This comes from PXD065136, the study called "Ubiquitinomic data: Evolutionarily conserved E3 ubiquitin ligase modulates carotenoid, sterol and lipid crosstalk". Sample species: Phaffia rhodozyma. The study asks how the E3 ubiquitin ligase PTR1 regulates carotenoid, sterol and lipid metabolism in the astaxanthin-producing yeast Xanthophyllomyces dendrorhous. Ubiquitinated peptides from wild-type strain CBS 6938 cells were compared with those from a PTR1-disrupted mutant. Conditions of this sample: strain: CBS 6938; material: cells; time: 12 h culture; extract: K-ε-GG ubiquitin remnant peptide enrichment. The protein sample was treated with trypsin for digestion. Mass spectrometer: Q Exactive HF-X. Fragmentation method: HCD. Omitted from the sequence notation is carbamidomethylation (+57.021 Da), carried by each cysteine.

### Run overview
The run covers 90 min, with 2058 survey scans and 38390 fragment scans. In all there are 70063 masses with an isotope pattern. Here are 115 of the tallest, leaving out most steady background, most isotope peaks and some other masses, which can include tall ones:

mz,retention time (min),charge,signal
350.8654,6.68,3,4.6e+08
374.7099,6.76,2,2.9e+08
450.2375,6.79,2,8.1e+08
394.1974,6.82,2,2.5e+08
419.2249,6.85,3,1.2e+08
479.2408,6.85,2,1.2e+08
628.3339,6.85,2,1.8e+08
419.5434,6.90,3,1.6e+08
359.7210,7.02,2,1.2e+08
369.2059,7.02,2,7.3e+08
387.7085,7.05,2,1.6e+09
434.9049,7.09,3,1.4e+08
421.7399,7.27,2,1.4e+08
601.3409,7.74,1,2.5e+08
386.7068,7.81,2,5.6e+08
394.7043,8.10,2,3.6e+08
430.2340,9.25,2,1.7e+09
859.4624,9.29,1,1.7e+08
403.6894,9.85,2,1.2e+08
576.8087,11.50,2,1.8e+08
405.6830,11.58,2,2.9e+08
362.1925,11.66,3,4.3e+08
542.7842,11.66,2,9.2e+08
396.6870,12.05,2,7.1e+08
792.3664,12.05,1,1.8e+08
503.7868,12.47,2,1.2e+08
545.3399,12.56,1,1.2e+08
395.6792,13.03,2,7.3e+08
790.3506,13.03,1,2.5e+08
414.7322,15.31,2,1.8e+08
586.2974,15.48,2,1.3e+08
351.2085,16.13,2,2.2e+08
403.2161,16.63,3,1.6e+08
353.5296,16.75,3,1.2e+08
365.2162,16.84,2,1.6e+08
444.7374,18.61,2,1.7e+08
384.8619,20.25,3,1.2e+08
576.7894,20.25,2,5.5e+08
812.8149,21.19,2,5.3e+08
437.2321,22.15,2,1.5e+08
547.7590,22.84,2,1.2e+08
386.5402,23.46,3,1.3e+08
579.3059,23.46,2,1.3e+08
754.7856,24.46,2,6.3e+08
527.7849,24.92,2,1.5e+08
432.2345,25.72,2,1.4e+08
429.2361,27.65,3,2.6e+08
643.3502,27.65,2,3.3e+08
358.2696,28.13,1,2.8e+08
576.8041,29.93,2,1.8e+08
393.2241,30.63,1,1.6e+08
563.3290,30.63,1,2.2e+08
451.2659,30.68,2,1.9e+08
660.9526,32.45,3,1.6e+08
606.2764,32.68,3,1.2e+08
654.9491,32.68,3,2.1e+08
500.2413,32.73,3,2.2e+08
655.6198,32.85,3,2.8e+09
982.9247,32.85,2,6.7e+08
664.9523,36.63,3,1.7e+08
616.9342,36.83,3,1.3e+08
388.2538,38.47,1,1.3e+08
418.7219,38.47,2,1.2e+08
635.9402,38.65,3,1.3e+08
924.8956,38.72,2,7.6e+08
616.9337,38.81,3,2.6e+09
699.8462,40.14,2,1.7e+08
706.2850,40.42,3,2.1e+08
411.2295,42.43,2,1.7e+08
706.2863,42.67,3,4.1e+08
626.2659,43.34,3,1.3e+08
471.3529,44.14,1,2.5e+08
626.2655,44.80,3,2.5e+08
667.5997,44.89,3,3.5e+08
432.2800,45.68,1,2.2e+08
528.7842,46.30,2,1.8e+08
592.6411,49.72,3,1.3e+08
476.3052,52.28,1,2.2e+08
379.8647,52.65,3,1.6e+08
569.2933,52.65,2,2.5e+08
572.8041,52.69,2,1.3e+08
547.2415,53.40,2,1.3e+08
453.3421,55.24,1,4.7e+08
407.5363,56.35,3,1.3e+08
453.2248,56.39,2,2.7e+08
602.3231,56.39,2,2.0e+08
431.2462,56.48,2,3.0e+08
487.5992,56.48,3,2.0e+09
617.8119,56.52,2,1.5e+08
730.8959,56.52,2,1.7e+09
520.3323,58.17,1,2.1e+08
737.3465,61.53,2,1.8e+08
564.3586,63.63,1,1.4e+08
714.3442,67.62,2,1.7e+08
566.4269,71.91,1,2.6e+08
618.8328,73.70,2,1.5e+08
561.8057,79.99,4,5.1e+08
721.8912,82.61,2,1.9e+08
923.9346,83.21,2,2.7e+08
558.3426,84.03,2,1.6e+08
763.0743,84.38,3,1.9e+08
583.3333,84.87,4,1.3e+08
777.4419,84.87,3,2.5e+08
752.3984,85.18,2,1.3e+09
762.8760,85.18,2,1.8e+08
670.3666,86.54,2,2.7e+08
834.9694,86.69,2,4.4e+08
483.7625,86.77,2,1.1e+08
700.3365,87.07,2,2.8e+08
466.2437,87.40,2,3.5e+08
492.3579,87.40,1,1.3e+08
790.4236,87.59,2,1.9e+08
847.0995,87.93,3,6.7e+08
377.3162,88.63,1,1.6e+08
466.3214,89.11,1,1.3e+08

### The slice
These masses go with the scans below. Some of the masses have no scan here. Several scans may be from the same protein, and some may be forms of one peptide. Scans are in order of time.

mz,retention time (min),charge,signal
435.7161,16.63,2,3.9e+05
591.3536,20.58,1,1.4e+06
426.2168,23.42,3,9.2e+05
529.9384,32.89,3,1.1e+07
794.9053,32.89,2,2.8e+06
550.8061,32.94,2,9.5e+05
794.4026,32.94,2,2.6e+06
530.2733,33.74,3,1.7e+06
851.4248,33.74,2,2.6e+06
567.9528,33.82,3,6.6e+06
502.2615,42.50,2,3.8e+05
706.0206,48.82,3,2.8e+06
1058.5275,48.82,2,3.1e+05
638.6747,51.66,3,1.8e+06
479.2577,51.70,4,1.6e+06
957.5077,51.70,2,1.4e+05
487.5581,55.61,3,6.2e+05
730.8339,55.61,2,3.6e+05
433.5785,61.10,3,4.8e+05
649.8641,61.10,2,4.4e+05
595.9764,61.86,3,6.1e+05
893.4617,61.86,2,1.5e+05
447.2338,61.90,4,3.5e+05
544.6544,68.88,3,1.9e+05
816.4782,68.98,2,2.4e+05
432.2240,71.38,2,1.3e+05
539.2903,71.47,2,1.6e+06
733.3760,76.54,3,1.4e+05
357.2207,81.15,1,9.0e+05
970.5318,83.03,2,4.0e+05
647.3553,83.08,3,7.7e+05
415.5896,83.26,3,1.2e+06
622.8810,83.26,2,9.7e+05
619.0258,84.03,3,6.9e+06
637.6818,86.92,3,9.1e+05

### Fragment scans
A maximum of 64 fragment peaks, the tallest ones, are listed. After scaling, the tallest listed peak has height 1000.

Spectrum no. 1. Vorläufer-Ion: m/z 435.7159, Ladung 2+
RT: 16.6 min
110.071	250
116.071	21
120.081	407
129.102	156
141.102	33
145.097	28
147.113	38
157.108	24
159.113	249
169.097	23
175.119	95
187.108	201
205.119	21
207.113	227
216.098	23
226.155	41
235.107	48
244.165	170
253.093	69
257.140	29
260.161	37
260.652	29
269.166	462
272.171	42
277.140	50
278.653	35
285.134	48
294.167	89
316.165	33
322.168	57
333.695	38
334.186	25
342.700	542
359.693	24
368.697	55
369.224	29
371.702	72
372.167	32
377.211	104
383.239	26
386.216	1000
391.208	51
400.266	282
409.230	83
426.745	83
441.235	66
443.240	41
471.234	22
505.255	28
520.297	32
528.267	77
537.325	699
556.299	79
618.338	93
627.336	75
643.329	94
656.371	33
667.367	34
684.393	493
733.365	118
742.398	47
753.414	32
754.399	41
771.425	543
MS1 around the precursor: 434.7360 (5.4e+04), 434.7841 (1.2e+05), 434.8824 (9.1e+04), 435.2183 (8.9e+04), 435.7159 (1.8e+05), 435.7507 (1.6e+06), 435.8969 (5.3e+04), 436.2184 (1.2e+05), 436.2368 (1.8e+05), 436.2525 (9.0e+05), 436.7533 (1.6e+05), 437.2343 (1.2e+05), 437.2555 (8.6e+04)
Fragment matches: 175.119 = y1+; 505.255 = y4+; 618.338 = y5+; 733.365 = y6+; 253.093 = b2+; 157.108 = y1-H2O+; 110.071 = Imm-H
Candidate peptides:
1) HDLAQMR (confidence 90%)

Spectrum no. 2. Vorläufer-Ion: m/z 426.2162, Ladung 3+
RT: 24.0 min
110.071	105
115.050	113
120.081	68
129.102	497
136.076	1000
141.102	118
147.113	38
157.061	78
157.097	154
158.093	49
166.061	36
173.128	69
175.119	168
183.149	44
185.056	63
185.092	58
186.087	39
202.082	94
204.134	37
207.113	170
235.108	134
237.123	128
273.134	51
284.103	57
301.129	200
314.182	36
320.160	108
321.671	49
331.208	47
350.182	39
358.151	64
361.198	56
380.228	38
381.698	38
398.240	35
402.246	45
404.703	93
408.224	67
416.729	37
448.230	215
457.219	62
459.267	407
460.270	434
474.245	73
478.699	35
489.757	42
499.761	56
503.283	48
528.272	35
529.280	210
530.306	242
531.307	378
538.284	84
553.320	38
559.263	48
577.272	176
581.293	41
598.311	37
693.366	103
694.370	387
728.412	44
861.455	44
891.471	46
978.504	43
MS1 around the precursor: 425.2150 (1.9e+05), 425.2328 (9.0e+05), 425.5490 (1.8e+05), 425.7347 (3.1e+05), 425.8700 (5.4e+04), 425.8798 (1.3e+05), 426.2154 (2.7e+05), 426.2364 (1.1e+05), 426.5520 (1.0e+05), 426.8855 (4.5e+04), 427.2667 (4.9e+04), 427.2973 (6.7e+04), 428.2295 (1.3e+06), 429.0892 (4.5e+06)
Fragment matches: 147.113 = y1+; 204.134 = y2+; 529.280 = y5+; 728.412 = y7+; 891.471 = y8+; 978.504 = y9+; 489.757 = y9++; 538.284 = y10++; 202.082 = b2+; 129.102 = y1-H2O+; 185.056 = b2-NH3+; 136.076 = Imm-Y
Candidate peptides:
1) SNPSYAKPPMGK (confidence 99%)

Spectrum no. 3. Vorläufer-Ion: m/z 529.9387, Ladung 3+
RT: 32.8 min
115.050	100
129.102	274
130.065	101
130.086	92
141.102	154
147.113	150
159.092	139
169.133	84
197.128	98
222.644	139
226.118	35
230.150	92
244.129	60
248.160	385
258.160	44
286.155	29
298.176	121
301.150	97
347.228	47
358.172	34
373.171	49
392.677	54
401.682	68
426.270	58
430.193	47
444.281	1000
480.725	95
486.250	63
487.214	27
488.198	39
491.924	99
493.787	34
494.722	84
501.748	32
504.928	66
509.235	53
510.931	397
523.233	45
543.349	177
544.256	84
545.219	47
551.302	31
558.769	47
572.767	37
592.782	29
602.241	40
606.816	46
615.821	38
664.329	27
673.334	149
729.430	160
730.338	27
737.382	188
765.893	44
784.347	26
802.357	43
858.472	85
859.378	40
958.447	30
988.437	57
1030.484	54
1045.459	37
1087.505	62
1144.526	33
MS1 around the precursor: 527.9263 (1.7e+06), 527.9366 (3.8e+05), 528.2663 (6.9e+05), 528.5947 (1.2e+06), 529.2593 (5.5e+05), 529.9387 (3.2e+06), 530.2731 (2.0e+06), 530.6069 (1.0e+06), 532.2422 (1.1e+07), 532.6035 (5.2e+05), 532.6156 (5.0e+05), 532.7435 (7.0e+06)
Fragment matches: 147.113 = y1+; 248.160 = y2+; 347.228 = y3+; 444.281 = y4+; 222.644 = y4++; 543.349 = y5+; 729.430 = y6+; 858.472 = y7+; 493.787 = y8++; 551.302 = y9++; 615.821 = y10++; 673.334 = y11++; 358.172 = b2+; 487.214 = b3+; 602.241 = b4+; 730.338 = b5+; 859.378 = b6+; 430.193 = b6++; 1045.459 = b7+; 523.233 = b7++; 1144.526 = b8+; 572.767 = b8++; 129.102 = y1-H2O+; 130.086 = y1-NH3+; 230.150 = y2-H2O+; 426.270 = y4-H2O+; 606.816 = y10-H2O++; 664.329 = y11-H2O++; 169.133 = internal-VP-CO; 197.128 = internal-VP; 244.129 = internal-DK; 258.160 = internal-WV-CO; 286.155 = internal-WV; 298.176 = internal-PVT; 373.171 = internal-EDK; 488.198 = internal-DEDK; 159.092 = Imm-W
Candidate peptides:
1) K(gg)DEDKEWVPVTK (confidence 98%)

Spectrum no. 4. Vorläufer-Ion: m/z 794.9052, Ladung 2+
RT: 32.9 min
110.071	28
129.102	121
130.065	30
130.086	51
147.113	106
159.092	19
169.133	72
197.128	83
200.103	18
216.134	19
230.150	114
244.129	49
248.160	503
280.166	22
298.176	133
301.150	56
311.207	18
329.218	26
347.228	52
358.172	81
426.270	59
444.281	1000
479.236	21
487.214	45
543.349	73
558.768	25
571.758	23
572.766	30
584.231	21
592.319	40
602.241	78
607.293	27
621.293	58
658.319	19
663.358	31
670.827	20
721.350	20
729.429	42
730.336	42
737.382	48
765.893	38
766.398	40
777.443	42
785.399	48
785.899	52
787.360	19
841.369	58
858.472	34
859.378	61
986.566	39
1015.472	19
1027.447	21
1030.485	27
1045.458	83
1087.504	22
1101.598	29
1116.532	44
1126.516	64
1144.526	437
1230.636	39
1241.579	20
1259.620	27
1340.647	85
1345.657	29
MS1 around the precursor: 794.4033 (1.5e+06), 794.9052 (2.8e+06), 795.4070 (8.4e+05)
Fragment matches: 147.113 = y1+; 248.160 = y2+; 347.228 = y3+; 444.281 = y4+; 543.349 = y5+; 729.429 = y6+; 858.472 = y7+; 986.566 = y8+; 1101.598 = y9+; 1230.636 = y10+; 1345.657 = y11+; 358.172 = b2+; 487.214 = b3+; 602.241 = b4+; 730.336 = b5+; 859.378 = b6+; 1045.458 = b7+; 1144.526 = b8+; 572.766 = b8++; 1241.579 = b9+; 621.293 = b9++; 1340.647 = b10+; 670.827 = b10++; 721.350 = b11++; 129.102 = y1-H2O+; 130.086 = y1-NH3+; 230.150 = y2-H2O+; 329.218 = y3-H2O+; 426.270 = y4-H2O+; 584.231 = b4-H2O+; 841.369 = b6-H2O+; 1027.447 = b7-H2O+; 1126.516 = b8-H2O+; 1116.532 = a8+; 785.399 = parent-H2O++; 169.133 = internal-VP-CO; 197.128 = internal-VP; 216.134 = internal-DK-CO; 244.129 = internal-DK; 280.166 = internal-PVT-H2O; 298.176 = internal-PVT; 159.092 = Imm-W; 785.899 = parent-H2O++ iso1
Candidate peptides:
1) K(gg)DEDKEWVPVTK with an M+1 precursor (confidence 99%)

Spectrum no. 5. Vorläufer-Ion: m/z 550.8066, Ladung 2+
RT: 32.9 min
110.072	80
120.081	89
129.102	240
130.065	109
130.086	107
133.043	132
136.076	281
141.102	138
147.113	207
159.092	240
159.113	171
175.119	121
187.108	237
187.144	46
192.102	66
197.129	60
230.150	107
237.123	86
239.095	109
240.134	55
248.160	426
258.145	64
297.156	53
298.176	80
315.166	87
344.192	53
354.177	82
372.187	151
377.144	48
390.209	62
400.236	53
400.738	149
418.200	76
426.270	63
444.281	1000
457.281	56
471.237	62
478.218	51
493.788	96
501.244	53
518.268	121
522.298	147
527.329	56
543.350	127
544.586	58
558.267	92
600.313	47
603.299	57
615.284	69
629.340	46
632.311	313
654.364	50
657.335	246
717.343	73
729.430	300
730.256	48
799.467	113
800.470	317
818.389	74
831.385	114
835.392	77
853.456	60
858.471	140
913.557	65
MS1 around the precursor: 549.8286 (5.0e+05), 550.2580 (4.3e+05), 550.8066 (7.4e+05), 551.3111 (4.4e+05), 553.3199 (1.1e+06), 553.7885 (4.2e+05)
Compared with scan 3, this peptide measures about 487.20 Da lighter. Recurring here: scan 3's y1+, y2+, y4+, y5+, y6+ and y7+. Shifted by that mass: that scan's b6+ to 372.187 (b2+ here), b7+ to 558.267 (b3+ here), b8+ to 657.335 (b4+ here).
Fragment matches: 147.113 = y1+; 248.160 = y2+; 444.281 = y4+; 543.350 = y5+; 729.430 = y6+; 858.471 = y7+; 372.187 = b2+; 558.267 = b3+; 657.335 = b4+; 853.456 = b6+; 129.102 = y1-H2O+; 130.086 = y1-NH3+; 230.150 = y2-H2O+; 426.270 = y4-H2O+; 354.177 = b2-H2O+; 344.192 = a2+; 629.340 = a4+; 197.129 = internal-VP; 298.176 = internal-PVT; 159.092 = Imm-W
Candidate peptides:
1) K(gg)EWVPVTK (confidence 99%)

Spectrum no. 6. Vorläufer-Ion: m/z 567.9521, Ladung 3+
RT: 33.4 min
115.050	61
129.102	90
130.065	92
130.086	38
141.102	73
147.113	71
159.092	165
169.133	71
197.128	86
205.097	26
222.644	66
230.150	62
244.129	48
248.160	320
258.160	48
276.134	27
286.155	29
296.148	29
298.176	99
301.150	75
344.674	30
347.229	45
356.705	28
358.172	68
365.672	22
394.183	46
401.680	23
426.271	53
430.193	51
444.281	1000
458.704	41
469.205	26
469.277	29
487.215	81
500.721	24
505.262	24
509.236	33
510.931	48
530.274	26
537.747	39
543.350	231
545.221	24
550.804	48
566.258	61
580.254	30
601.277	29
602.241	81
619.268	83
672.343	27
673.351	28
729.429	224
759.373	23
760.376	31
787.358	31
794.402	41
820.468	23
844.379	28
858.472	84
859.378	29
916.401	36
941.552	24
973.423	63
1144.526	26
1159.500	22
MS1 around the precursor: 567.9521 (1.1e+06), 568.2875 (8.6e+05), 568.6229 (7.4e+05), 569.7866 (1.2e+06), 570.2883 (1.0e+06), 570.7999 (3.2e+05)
Relative to scan 3, this peptide measures about 114.04 Da heavier. Shared peaks include that scan's y1+, y2+, y3+, y4+, y4++, y5+, y6+ and y7+. Moved by the same mass, divided by the ion's charge: that scan's b5+ to 844.379, b6+ to 973.423, b7+ to 1159.500, b7++ to 580.254, y8++ to 550.804.
Fragment matches: 147.113 = y1+; 248.160 = y2+; 347.229 = y3+; 444.281 = y4+; 222.644 = y4++; 543.350 = y5+; 729.429 = y6+; 858.472 = y7+; 550.804 = y8++; 358.172 = b2+; 487.215 = b3+; 602.241 = b4+; 844.379 = b5+; 973.423 = b6+; 1159.500 = b7+; 580.254 = b7++; 129.102 = y1-H2O+; 130.086 = y1-NH3+; 230.150 = y2-H2O+; 426.271 = y4-H2O+; 356.705 = y6-NH3++; 469.205 = b3-H2O+; 169.133 = internal-VP-CO; 197.128 = internal-VP; 258.160 = internal-WV-CO; 286.155 = internal-WV; 298.176 = internal-PVT; 159.092 = Imm-W
Candidate peptides:
1) K(gg)DEDK(gg)EWVPVTK (confidence 85%)

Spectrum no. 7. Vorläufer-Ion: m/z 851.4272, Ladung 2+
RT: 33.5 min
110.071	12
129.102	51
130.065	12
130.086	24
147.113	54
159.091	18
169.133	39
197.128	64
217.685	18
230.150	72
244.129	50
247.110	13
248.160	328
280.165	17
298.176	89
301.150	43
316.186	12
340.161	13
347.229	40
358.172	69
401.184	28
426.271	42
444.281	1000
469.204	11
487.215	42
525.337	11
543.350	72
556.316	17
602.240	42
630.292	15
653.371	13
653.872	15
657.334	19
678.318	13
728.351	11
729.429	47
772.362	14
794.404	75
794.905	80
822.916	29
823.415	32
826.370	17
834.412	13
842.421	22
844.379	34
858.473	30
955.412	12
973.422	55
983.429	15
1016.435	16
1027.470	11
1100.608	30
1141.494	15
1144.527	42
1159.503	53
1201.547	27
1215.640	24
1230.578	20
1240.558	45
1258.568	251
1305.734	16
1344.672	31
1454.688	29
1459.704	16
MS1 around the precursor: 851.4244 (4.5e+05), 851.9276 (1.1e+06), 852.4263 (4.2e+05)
The same neutral mass and time as scan 6, whose b6+, b7+, y2+, y3+, y4+, y5+, y6+ and y7+ recur. So it is probably the same peptide, though this scan can't settle it alone.
Fragment matches: none made
Candidate peptides: unknown

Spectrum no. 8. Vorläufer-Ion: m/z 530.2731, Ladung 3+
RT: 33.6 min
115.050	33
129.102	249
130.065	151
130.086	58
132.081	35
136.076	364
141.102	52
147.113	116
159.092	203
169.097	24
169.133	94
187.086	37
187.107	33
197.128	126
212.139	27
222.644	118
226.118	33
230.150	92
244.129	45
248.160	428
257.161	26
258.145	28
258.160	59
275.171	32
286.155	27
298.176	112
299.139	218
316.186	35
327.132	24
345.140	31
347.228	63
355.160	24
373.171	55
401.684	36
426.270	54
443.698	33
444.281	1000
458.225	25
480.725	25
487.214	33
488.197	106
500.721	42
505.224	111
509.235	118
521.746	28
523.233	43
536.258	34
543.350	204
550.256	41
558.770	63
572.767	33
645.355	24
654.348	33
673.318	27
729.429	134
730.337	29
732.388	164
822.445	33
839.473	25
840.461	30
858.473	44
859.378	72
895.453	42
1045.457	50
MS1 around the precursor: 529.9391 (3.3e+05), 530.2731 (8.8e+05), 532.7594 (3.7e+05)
Fragment matches: 147.113 = y1+; 248.160 = y2+; 347.228 = y3+; 444.281 = y4+; 222.644 = y4++; 543.350 = y5+; 729.429 = y6+; 858.473 = y7+; 244.129 = b2+; 373.171 = b3+; 488.197 = b4+; 730.337 = b5+; 859.378 = b6+; 1045.457 = b7+; 523.233 = b7++; 572.767 = b8++; 129.102 = y1-H2O+; 130.086 = y1-NH3+; 230.150 = y2-H2O+; 426.270 = y4-H2O+; 840.461 = y7-H2O+; 226.118 = b2-H2O+; 355.160 = b3-H2O+; 169.133 = internal-VP-CO; 197.128 = internal-VP; 258.160 = internal-WV-CO; 286.155 = internal-WV; 298.176 = internal-PVT; 487.214 = internal-EDK(gg); 159.092 = Imm-W
Candidate peptides:
1) KDEDK(gg)EWVPVTK with an M+1 precursor (confidence 99%)

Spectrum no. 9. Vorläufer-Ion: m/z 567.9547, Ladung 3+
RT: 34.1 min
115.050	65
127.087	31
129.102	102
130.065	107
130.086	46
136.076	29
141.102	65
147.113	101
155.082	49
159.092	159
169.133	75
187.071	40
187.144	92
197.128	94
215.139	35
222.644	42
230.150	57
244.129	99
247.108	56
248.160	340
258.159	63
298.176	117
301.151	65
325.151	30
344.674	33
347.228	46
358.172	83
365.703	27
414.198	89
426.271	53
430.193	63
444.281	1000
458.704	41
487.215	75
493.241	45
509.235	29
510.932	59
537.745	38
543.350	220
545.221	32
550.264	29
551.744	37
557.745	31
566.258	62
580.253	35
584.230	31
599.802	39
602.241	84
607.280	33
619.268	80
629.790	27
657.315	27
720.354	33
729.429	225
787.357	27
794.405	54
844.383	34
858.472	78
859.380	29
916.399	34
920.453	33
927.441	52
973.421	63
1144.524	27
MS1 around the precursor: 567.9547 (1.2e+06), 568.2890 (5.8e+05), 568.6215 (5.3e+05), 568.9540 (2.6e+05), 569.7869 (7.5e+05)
The same precursor as scan 6. Shared peaks include scan 6's y1+, y2+, y3+, y4+, y4++, y5+, y6+ and y7+.
Fragment matches: 147.113 = y1+; 248.160 = y2+; 347.228 = y3+; 444.281 = y4+; 222.644 = y4++; 543.350 = y5+; 729.429 = y6+; 858.472 = y7+; 358.172 = b2+; 487.215 = b3+; 602.241 = b4+; 844.383 = b5+; 973.421 = b6+; 580.253 = b7++; 629.790 = b8++; 129.102 = y1-H2O+; 130.086 = y1-NH3+; 230.150 = y2-H2O+; 426.271 = y4-H2O+; 599.802 = y9-NH3++; 584.230 = b4-H2O+; 169.133 = internal-VP-CO; 197.128 = internal-VP; 298.176 = internal-PVT; 159.092 = Imm-W
Candidate peptides:
1) K(gg)DEDK(gg)EWVPVTK (confidence 80%)

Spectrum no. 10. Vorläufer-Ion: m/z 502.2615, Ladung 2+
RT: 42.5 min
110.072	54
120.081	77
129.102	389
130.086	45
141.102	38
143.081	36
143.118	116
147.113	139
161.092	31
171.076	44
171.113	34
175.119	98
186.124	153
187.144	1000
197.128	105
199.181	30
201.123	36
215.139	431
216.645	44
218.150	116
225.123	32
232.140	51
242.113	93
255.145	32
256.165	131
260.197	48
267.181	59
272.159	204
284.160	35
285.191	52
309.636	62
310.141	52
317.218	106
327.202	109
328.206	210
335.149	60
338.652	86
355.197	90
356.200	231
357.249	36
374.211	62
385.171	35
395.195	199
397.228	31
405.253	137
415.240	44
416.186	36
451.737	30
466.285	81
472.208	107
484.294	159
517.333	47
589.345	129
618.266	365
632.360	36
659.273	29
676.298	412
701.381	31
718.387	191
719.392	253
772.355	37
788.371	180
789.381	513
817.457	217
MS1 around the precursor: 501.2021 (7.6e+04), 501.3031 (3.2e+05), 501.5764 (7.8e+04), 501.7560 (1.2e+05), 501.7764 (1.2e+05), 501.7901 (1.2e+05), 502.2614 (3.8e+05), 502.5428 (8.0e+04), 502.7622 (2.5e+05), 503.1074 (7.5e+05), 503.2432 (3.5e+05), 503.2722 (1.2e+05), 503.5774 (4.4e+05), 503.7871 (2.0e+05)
Fragment matches: 175.119 = y1+; 335.149 = y2+; 472.208 = y3+; 310.141 = y4++; 676.298 = y5+; 338.652 = y5++; 789.381 = y6+; 395.195 = y6++; 451.737 = y7++; 215.139 = b2+; 659.273 = y5-NH3+; 772.355 = y6-NH3+; 197.128 = b2-H2O+; 187.144 = a2+; 143.118 = internal-LG-CO; 171.113 = internal-LG; 110.072 = Imm-H; 120.081 = Imm-F
Candidate peptides:
1) TLLGFHCR (confidence 99%)

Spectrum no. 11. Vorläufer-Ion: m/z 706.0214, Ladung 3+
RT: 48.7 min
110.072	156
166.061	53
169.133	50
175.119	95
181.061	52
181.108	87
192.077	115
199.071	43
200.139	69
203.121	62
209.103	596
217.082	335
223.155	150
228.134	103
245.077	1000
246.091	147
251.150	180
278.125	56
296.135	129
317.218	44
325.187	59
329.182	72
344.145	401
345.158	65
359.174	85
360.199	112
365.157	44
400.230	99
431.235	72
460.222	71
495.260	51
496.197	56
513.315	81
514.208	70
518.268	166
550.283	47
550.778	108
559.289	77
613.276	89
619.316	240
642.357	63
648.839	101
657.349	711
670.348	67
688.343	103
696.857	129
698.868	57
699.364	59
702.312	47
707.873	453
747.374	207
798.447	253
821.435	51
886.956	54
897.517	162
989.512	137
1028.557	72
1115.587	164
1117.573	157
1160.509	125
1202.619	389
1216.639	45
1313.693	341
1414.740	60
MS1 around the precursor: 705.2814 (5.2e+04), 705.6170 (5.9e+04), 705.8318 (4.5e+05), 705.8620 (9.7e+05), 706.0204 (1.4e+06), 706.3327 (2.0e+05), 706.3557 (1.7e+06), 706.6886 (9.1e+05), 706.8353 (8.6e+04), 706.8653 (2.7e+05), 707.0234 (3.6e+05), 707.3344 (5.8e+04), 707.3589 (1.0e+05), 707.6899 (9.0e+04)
Fragment matches: 175.119 = y1+; 360.199 = y3+; 431.235 = y4+; 518.268 = y5+; 619.316 = y6+; 747.374 = y7+; 989.512 = y8+; 495.260 = y8++; 1117.573 = y9+; 559.289 = y9++; 1216.639 = y10+; 1313.693 = y11+; 657.349 = y11++; 1414.740 = y12+; 707.873 = y12++; 821.435 = y14++; 886.956 = y15++; 245.077 = b2+; 344.145 = b3+; 702.312 = b6+; 550.283 = y9-H2O++; 550.778 = y9-NH3++; 648.839 = y11-NH3++; 698.868 = y12-H2O++; 699.364 = y12-NH3++; 217.082 = a2+; 200.139 = internal-NI-CO; 228.134 = internal-NI; 246.091 = internal-MN; 325.187 = internal-PVQ; 329.182 = internal-NIT; 345.158 = internal-VMN; 359.174 = internal-MNI; 460.222 = internal-MNIT
Candidate peptides:
1) DEVMNITPVQK(gg)QTSAGQR (confidence 99%)
Probable second peptide in the scan: AHSSMVGVELPQR/2 at m/z 705.86, with 209.103 = b2+; 296.135 = b3+; 400.230 = y3+; 513.315 = y4+; 514.208 = b5+; 613.276 = b6+; 642.357 = y5+; 798.447 = y7+; 897.517 = y8+; 1028.557 = y9+; 1115.587 = y10+; 1202.619 = y11+

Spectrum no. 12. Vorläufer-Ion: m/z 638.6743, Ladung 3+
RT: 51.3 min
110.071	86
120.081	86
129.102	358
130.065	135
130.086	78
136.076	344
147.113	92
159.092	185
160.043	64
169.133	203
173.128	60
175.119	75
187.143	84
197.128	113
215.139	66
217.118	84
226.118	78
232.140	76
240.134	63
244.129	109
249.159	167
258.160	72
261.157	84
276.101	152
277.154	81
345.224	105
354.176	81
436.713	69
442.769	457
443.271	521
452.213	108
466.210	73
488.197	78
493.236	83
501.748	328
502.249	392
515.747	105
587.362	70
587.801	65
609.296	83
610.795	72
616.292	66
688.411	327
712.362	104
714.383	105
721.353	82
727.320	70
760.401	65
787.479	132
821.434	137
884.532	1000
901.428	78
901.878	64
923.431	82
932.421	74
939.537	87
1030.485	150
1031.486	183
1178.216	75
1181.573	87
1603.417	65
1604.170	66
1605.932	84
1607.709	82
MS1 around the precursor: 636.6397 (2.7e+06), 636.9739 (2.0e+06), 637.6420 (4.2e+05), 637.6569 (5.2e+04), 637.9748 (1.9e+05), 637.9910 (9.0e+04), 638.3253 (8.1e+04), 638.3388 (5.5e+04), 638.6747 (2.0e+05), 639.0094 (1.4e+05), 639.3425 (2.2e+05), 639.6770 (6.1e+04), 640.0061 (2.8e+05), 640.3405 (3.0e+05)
Fragment matches: 175.119 = y1+; 232.140 = y2+; 345.224 = y3+; 587.362 = y4+; 688.411 = y5+; 787.479 = y6+; 884.532 = y7+; 442.769 = y7++; 244.129 = b2+; 488.197 = b4+; 616.292 = b5+; 466.210 = b7++; 1030.485 = b8+; 515.747 = b8++; 226.118 = b2-H2O+; 727.320 = b6-H2O+; 159.092 = Imm-W; 1031.486 = b8+ iso1
Candidate peptides:
1) KDEDKEWVPVTK(gg)LGR (confidence 99%)

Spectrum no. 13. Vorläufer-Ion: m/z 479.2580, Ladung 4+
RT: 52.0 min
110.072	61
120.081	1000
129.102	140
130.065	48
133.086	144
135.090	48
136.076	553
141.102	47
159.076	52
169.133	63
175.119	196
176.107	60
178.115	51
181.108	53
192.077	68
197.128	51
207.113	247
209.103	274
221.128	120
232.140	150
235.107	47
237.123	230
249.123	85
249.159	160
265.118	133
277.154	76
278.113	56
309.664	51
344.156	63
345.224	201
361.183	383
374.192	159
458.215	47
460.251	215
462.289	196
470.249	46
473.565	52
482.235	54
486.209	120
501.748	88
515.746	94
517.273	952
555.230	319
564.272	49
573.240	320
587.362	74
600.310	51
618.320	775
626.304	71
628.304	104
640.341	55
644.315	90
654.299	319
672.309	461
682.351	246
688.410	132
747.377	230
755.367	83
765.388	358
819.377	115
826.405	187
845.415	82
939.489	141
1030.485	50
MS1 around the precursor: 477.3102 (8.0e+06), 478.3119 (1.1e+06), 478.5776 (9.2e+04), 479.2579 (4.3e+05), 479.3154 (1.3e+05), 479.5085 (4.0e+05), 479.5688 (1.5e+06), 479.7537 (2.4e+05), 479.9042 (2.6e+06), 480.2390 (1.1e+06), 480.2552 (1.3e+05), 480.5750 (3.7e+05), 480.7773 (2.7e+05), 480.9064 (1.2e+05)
The same neutral mass as scan 12, at another charge. Shared peaks include scan 12's b8+, b8++, y1+, y2+, y3+, y4+ and y5+.
Fragment matches: 175.119 = y1+; 232.140 = y2+; 345.224 = y3+; 587.362 = y4+; 688.410 = y5+; 1030.485 = b8+; 515.746 = b8++; 564.272 = b9++
Candidate peptides:
1) KDEDKEWVPVTK(gg)LGR (confidence 90%)
Probable second peptide in the scan: AHGGYSVFTGVGER/3 at m/z 479.57, with 209.103 = b2+; 361.183 = y3+; 460.251 = y4+; 486.209 = b5+; 517.273 = y5+; 573.240 = b6+; 618.320 = y6+; 672.309 = b7+; 765.388 = y7+; 819.377 = b8+

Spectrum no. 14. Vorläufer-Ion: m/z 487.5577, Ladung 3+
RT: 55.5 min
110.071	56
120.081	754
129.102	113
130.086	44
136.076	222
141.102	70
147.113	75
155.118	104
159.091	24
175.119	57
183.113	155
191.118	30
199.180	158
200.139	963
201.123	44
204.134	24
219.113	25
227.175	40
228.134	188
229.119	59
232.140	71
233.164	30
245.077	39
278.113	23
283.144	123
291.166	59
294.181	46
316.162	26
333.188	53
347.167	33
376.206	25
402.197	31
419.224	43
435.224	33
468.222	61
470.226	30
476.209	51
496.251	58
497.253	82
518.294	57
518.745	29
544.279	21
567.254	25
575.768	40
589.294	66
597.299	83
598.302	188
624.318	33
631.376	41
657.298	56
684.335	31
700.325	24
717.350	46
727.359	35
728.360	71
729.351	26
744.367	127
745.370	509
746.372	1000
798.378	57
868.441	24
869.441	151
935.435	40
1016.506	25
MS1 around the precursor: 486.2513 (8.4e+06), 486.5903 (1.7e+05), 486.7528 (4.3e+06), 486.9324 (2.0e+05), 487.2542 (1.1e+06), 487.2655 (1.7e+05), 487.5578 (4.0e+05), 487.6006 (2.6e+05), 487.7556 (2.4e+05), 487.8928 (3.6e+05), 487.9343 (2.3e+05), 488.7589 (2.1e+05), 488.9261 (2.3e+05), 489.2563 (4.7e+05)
Fragment matches: 147.113 = y1+; 294.181 = y2+; 684.335 = y5+; 798.378 = y6+; 935.435 = y7+; 468.222 = y7++; 518.745 = y8++; 575.768 = y9++; 657.298 = y10++; 129.102 = y1-H2O+; 130.086 = y1-NH3+; 567.254 = y9-NH3++; 283.144 = a2+; 110.071 = Imm-H; 120.081 = Imm-F; 136.076 = Imm-Y
Candidate peptides:
1) FYNTHNENFFK (confidence 99%)
Probable second peptide in the scan: NIFTYGTR/2 at m/z 486.25, with 175.119 = y1+; 228.134 = b2+; 333.188 = y3+; 496.251 = y4+; 597.299 = y5+; 744.367 = y6+

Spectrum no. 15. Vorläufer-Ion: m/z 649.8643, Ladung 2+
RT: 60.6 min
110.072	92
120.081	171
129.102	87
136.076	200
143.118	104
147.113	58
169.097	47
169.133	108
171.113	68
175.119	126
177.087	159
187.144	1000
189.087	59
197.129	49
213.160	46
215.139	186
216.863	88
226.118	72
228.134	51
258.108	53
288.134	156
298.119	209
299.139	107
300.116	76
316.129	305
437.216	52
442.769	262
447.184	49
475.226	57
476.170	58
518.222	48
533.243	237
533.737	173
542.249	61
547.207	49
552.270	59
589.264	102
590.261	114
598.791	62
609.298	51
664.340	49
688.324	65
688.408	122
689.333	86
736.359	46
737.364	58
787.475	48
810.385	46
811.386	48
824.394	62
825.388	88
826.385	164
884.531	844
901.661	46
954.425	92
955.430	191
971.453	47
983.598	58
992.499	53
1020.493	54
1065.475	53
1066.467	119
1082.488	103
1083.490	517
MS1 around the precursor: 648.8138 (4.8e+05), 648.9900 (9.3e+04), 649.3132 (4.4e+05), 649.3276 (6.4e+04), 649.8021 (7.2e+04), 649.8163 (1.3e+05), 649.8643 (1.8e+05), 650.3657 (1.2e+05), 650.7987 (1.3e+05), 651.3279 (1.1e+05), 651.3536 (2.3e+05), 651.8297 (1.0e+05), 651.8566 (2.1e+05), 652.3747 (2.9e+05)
Compared with scan 12, this peptide measures about 615.29 Da lighter. Recurring here: that scan's y1+, y5+, y6+, y7+ and y7++.
Fragment matches: 175.119 = y1+; 688.408 = y5+; 787.475 = y6+; 884.531 = y7+; 442.769 = y7++; 983.598 = y8+; 316.129 = b2+; 298.119 = b2-H2O+; 288.134 = a2+
Candidate peptides:
1) EWVPVTK(gg)LGR (confidence 99%)

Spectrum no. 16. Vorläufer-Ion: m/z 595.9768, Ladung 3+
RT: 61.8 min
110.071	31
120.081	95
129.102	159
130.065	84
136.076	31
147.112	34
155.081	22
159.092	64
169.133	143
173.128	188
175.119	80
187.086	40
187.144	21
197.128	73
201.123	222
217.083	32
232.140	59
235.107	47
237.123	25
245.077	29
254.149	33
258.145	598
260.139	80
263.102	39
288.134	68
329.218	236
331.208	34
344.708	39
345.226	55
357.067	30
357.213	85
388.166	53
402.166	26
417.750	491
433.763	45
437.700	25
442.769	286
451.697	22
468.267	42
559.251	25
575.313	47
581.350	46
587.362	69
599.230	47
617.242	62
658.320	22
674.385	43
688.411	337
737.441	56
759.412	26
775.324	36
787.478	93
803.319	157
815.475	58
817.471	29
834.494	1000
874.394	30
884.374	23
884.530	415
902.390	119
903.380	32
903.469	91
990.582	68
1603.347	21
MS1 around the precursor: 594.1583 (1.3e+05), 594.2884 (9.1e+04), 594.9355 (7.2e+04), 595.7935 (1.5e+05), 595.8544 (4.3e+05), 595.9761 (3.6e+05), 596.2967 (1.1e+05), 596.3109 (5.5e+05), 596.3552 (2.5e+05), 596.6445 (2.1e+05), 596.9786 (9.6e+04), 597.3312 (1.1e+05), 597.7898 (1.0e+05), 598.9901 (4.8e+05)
Compared with scan 12, this peptide measures about 128.09 Da lighter. Shared peaks include scan 12's y1+, y2+, y3+, y4+, y5+, y6+, y7+ and y7++. Shifted by that mass, divided by the ion's charge: scan 12's b7++ to 402.166 (b6++ here), b8+ to 902.390 (b7+ here), b8++ to 451.697 (b7++ here).
Fragment matches: 175.119 = y1+; 232.140 = y2+; 345.226 = y3+; 587.362 = y4+; 688.411 = y5+; 344.708 = y5++; 787.478 = y6+; 884.530 = y7+; 442.769 = y7++; 245.077 = b2+; 617.242 = b5+; 803.319 = b6+; 402.166 = b6++; 902.390 = b7+; 451.697 = b7++; 433.763 = y7-H2O++; 599.230 = b5-H2O+; 884.374 = b7-H2O+; 217.083 = a2+; 775.324 = a6+; 874.394 = a7+; 559.251 = internal-DKEW; 159.092 = Imm-W
Candidate peptides:
1) DEDKEWVPVTK(gg)LGR (confidence 99%)

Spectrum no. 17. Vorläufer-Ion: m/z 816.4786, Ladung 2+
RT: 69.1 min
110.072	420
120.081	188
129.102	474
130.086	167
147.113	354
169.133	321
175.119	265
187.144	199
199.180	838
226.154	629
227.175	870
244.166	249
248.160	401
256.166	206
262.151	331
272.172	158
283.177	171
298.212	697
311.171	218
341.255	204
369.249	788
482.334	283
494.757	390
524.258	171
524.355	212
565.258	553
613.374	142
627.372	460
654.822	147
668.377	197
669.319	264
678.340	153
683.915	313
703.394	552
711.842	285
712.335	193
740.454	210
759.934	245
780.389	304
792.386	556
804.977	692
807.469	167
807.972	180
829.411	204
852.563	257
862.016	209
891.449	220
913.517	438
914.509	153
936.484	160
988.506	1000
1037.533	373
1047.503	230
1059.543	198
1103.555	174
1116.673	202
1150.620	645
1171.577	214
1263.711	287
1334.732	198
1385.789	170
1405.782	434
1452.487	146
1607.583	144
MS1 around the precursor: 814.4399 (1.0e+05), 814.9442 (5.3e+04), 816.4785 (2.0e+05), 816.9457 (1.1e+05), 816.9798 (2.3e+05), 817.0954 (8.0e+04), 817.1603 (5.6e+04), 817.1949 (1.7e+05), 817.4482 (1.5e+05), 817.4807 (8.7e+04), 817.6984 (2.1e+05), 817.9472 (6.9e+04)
Fragment matches: 147.113 = y1+; 248.160 = y2+; 780.389 = y7+; 936.484 = y8+; 1037.533 = y9+; 1150.620 = y10+; 1263.711 = y11+; 1334.732 = y12+; 1405.782 = y13+; 703.394 = y13++; 759.934 = y14++; 227.175 = b2+; 298.212 = b3+; 369.249 = b4+; 482.334 = b5+; 852.563 = b8+; 129.102 = y1-H2O+; 130.086 = y1-NH3+; 199.180 = a2+; 341.255 = a4+; 807.469 = parent-H2O++; 807.972 = parent-NH3++; 256.166 = internal-LAA
Candidate peptides:
1) ILAAILTRPYGSQTK (confidence 99%)

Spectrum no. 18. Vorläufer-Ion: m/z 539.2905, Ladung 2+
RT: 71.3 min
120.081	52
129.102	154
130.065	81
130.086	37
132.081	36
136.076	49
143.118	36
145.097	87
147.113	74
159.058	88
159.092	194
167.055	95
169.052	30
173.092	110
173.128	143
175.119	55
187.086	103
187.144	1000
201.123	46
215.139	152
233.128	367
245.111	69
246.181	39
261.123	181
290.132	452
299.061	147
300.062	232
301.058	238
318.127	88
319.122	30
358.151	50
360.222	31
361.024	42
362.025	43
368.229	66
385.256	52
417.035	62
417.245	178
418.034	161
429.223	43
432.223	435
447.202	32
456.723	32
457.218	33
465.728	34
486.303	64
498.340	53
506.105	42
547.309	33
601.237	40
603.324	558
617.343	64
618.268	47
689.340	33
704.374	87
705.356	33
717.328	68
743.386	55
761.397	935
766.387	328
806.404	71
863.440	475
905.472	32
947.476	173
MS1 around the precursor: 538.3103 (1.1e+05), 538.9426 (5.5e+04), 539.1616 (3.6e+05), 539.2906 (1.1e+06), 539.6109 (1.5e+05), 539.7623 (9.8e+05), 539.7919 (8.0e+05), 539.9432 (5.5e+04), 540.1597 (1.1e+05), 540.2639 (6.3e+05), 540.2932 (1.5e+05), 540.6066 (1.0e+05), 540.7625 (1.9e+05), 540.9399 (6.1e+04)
Fragment matches: 147.113 = y1+; 246.181 = y2+; 360.222 = y3+; 417.245 = y4+; 603.324 = y5+; 766.387 = y6+; 863.440 = y7+; 432.223 = y7++; 215.139 = b2+; 129.102 = y1-H2O+; 130.086 = y1-NH3+; 187.144 = a2+; 358.151 = internal-WGN; 447.202 = internal-PYW; 457.218 = internal-WGNV; 618.268 = internal-PYWGN; 136.076 = Imm-Y; 159.092 = Imm-W
Candidate peptides:
1) TLPYWGNVK (confidence 99%)
Probable second peptide in the scan: MWGSMTPLR/2 at m/z 539.76, with 175.119 = y1+; 318.127 = b2+; 385.256 = y3+; 486.303 = y4+; 617.343 = y5+; 704.374 = y6+; 761.397 = y7+; 947.476 = y8+

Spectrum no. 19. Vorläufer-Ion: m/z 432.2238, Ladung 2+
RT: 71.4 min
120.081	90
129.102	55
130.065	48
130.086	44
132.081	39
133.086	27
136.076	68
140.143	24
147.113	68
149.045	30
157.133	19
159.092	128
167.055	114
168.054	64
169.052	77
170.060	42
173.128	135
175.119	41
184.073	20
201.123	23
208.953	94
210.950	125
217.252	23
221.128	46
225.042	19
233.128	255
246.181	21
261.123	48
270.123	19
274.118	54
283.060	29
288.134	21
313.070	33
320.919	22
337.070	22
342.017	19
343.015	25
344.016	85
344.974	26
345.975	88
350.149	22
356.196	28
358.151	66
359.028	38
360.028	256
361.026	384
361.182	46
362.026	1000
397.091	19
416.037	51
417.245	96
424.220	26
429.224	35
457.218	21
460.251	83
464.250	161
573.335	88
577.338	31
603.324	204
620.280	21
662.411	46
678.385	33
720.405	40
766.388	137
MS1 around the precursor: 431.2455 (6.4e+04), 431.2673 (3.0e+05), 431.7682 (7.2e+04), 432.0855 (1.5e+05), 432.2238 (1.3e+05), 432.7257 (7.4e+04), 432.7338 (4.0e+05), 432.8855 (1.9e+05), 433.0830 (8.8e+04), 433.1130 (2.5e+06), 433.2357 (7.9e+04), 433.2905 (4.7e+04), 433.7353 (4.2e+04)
Against scan 18, the neutral mass is about 214.13 Da lighter. Recurring here: scan 18's y1+, y2+, y4+, y5+ and y6+.
Fragment matches: 147.113 = y1+; 246.181 = y2+; 417.245 = y4+; 603.324 = y5+; 766.388 = y6+; 261.123 = b2+; 129.102 = y1-H2O+; 130.086 = y1-NH3+; 233.128 = a2+; 358.151 = internal-WGN; 457.218 = internal-WGNV; 136.076 = Imm-Y; 159.092 = Imm-W
Candidate peptides:
1) PYWGNVK (confidence 80%)

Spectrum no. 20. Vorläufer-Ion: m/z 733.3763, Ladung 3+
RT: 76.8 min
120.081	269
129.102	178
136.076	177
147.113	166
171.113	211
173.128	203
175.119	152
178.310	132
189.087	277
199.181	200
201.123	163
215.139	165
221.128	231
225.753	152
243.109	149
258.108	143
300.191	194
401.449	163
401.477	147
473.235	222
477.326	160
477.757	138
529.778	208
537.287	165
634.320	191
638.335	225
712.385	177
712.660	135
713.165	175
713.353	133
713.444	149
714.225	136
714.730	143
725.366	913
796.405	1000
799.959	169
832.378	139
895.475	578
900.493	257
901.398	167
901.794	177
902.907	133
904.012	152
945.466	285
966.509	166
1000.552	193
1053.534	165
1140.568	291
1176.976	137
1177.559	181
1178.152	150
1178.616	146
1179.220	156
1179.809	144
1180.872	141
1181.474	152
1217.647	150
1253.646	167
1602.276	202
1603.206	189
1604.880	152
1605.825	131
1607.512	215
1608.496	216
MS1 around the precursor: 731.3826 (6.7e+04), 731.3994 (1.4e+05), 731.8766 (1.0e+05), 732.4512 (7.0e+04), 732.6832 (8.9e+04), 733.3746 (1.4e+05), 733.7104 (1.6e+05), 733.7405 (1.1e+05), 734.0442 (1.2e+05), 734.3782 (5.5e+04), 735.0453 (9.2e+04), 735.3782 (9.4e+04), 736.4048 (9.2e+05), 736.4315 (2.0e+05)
Fragment matches: 147.113 = y1+; 537.287 = y5+; 638.335 = y6+; 725.366 = y7+; 796.405 = y8+; 895.475 = y9+; 966.509 = y10+; 1053.534 = y11+; 1140.568 = y12+; 1253.646 = y13+; 189.087 = b2+; 832.378 = b8+; 945.466 = b9+; 129.102 = y1-H2O+; 258.108 = b3-H2O+
Candidate peptides:
1) STSSVQNQLLSSAVASTSTTTK (confidence 99%)

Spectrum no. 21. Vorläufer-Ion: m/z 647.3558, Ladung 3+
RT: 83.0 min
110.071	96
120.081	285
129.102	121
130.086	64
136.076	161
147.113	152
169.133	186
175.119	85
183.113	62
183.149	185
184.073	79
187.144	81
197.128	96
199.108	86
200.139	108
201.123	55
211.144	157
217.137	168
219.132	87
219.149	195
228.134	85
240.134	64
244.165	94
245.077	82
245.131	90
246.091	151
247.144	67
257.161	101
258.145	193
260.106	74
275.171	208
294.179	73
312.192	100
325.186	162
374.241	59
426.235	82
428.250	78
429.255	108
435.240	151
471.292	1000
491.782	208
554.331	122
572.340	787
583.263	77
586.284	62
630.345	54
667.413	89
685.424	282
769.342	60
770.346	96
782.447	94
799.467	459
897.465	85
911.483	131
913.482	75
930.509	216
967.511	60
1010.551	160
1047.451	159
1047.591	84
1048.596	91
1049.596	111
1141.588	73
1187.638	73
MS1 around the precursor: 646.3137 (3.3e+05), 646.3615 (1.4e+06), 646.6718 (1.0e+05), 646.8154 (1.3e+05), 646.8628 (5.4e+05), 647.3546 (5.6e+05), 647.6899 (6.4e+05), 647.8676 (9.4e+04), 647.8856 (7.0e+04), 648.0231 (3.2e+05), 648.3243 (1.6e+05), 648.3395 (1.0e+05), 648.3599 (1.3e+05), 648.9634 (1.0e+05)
Fragment matches: 147.113 = y1+; 275.171 = y2+; 374.241 = y3+; 471.292 = y4+; 572.340 = y5+; 685.424 = y6+; 799.467 = y7+; 930.509 = y8+; 211.144 = b2+; 312.192 = b3+; 667.413 = b5+; 782.447 = b6+; 911.483 = b7+; 1010.551 = b8+; 1141.588 = b9+; 129.102 = y1-H2O+; 130.086 = y1-NH3+; 257.161 = y2-H2O+; 258.145 = y2-NH3+; 554.331 = y5-H2O+; 913.482 = y8-NH3+; 294.179 = b3-H2O+; 183.149 = a2+; 169.133 = internal-PV-CO; 197.128 = internal-PV; 199.108 = internal-PT; 200.139 = internal-NI-CO; 228.134 = internal-NI; 245.077 = internal-DE; 246.091 = internal-MN; 325.186 = internal-PVQ; 426.235 = internal-NITP; 586.284 = internal-K(gg)DEV
Candidate peptides:
1) LPTLK(gg)DEVMNITPVQK (confidence 99%)

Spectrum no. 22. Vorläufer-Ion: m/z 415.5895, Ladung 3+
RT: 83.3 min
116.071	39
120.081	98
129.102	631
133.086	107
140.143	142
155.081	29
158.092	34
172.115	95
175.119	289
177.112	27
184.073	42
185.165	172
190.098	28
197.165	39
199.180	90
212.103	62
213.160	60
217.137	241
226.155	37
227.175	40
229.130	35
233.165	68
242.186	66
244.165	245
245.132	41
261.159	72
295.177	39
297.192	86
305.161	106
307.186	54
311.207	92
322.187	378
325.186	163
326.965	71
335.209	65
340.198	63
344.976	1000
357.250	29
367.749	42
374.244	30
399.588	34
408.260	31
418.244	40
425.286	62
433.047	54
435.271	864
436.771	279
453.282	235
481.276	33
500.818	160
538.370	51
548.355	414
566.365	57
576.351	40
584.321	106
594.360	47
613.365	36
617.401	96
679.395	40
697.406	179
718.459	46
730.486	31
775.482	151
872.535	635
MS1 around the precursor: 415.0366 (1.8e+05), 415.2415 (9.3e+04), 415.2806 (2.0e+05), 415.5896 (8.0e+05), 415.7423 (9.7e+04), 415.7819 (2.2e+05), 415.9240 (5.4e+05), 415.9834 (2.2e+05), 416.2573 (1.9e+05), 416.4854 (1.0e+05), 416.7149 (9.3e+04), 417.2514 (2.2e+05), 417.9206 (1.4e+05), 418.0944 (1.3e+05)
Fragment matches: 175.119 = y1+; 322.187 = y2+; 435.271 = y3+; 548.355 = y4+; 718.459 = y6+; 775.482 = y7+; 872.535 = y8+; 436.771 = y8++; 500.818 = y9++; 245.132 = b2+; 584.321 = b6+; 697.406 = b7+; 158.092 = y1-NH3+; 305.161 = y2-NH3+; 418.244 = y3-NH3+; 679.395 = b7-H2O+; 340.198 = b7-H2O++; 453.282 = b9-H2O++; 217.137 = a2+; 155.081 = internal-PG; 199.180 = internal-LI-CO; 212.103 = internal-PGG; 226.155 = internal-KP; 227.175 = internal-LI; 233.165 = internal-LF-CO; 242.186 = internal-LK; 261.159 = internal-LF; 325.186 = internal-PGGL; 374.244 = internal-ILF; 120.081 = Imm-F
Candidate peptides:
1) MLKPGGLILFR (confidence 99%)

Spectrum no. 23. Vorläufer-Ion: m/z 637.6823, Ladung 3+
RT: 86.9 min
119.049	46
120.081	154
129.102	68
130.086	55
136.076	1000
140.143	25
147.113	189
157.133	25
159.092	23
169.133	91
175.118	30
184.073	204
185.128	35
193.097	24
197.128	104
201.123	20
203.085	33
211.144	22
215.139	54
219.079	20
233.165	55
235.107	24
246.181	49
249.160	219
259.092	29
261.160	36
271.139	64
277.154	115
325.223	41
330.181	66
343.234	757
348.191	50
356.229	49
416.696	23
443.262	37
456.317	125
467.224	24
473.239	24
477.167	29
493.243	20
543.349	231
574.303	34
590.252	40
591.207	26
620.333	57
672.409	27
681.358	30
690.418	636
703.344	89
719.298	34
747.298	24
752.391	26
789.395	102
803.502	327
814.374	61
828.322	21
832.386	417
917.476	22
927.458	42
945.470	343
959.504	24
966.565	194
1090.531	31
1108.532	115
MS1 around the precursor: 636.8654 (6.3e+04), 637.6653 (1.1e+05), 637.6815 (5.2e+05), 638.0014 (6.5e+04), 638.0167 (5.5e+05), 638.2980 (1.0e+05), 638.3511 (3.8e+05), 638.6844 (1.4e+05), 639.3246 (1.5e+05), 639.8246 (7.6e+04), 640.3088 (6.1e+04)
Fragment matches: 147.113 = y1+; 246.181 = y2+; 343.234 = y3+; 456.317 = y4+; 543.349 = y5+; 690.418 = y6+; 803.502 = y7+; 966.565 = y8+; 356.229 = b2+; 443.262 = b3+; 574.303 = b4+; 703.344 = b5+; 832.386 = b6+; 416.696 = b6++; 945.470 = b7+; 473.239 = b7++; 1108.532 = b8+; 129.102 = y1-H2O+; 130.086 = y1-NH3+; 325.223 = y3-H2O+; 672.409 = y6-H2O+; 814.374 = b6-H2O+; 927.458 = b7-H2O+; 1090.531 = b8-H2O+; 917.476 = a7+; 169.133 = internal-PV-CO; 197.128 = internal-PV; 201.123 = internal-SL; 211.144 = internal-LP; 219.079 = internal-SM; 233.165 = internal-LF-CO; 235.107 = internal-FS; 249.160 = internal-IY-CO; 259.092 = internal-EE; 261.160 = internal-LF; 277.154 = internal-IY; 330.181 = internal-LFS-H2O; 348.191 = internal-LFS; 477.167 = internal-SMEE; 120.081 = Imm-F; 136.076 = Imm-Y
Candidate peptides:
1) IK(gg)SMEEIYLFSLPVK (confidence 99%)

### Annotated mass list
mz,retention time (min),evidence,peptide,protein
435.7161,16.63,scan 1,HDLAQMR,Predicted methyltransferase (A0A0F7SMH5)
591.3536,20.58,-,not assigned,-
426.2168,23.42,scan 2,SNPSYAKPPMGK,Predicted methyltransferase (A0A0F7SMH5)
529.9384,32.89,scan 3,K(gg)DEDKEWVPVTK,rps2
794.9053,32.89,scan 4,K(gg)DEDKEWVPVTK with an M+1 precursor,rps2
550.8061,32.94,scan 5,K(gg)EWVPVTK,rps2
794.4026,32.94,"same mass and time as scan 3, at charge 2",K(gg)DEDKEWVPVTK,rps2
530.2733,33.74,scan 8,KDEDK(gg)EWVPVTK with an M+1 precursor,rps2
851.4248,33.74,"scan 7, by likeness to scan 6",K(gg)DEDK(gg)EWVPVTK,rps2
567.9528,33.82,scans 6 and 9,K(gg)DEDK(gg)EWVPVTK,rps2
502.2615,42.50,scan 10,TLLGFHCR,Chromatin-remodeling ATPase INO80 (A0A0F7SHE9)
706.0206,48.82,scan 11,DEVMNITPVQK(gg)QTSAGQR,rps2
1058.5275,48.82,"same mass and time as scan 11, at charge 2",DEVMNITPVQK(gg)QTSAGQR,rps2
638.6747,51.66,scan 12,KDEDKEWVPVTK(gg)LGR,rps2
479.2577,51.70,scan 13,KDEDKEWVPVTK(gg)LGR,rps2
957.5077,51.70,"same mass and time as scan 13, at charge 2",KDEDKEWVPVTK(gg)LGR,rps2
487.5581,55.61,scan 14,FYNTHNENFFK,Predicted methyltransferase (A0A0F7SMH5)
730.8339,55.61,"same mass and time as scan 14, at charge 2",FYNTHNENFFK,Predicted methyltransferase (A0A0F7SMH5)
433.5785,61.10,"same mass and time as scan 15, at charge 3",EWVPVTK(gg)LGR,rps2
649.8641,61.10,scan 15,EWVPVTK(gg)LGR,rps2
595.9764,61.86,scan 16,DEDKEWVPVTK(gg)LGR,rps2
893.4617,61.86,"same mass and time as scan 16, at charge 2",DEDKEWVPVTK(gg)LGR,rps2
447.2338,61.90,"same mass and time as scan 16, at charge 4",DEDKEWVPVTK(gg)LGR,rps2
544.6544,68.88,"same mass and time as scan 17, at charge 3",ILAAILTRPYGSQTK,Chromatin-remodeling ATPase INO80 (A0A0F7SHE9)
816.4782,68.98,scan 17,ILAAILTRPYGSQTK,Chromatin-remodeling ATPase INO80 (A0A0F7SHE9)
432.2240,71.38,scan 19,PYWGNVK (uncertain),"Chromatin-remodeling ATPase INO80 (A0A0F7SHE9), if the peptide is right"
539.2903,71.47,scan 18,TLPYWGNVK,Chromatin-remodeling ATPase INO80 (A0A0F7SHE9)
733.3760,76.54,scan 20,STSSVQNQLLSSAVASTSTTTK,Predicted methyltransferase (A0A0F7SMH5)
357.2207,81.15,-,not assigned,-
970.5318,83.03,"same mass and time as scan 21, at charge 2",LPTLK(gg)DEVMNITPVQK,rps2
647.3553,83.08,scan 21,LPTLK(gg)DEVMNITPVQK,rps2
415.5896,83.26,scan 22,MLKPGGLILFR,Predicted methyltransferase (A0A0F7SMH5)
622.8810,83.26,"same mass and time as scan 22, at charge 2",MLKPGGLILFR,Predicted methyltransferase (A0A0F7SMH5)
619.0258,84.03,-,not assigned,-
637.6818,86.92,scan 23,IK(gg)SMEEIYLFSLPVK,rps2

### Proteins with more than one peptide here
- Scans 1, 2, 14, 20 and 22: 5 peptides of Predicted methyltransferase (A0A0F7SMH5, Phaffia rhodozyma). These scans cover residues 24-45, 126-136, 201-212, 262-272 and 277-283 of its 479 residues.
- Scans 3, 4, 5, 6, 8, 11, 12, 13, 15, 16, 21 and 23: 8 peptides of Small ribosomal subunit protein uS5 (rps2, Q9C1U8, Phaffia rhodozyma). These scans cover residues 36-50, 57-71 and 80-102 of its 262 residues. Scan 9 may belong here too.
- Scans 10, 17 and 18: 3 peptides of Chromatin-remodeling ATPase INO80 (A0A0F7SHE9, Phaffia rhodozyma). These scans cover residues 369-383, 1156-1164 and 1229-1236 of its 1946 residues. Scan 19 may belong here too.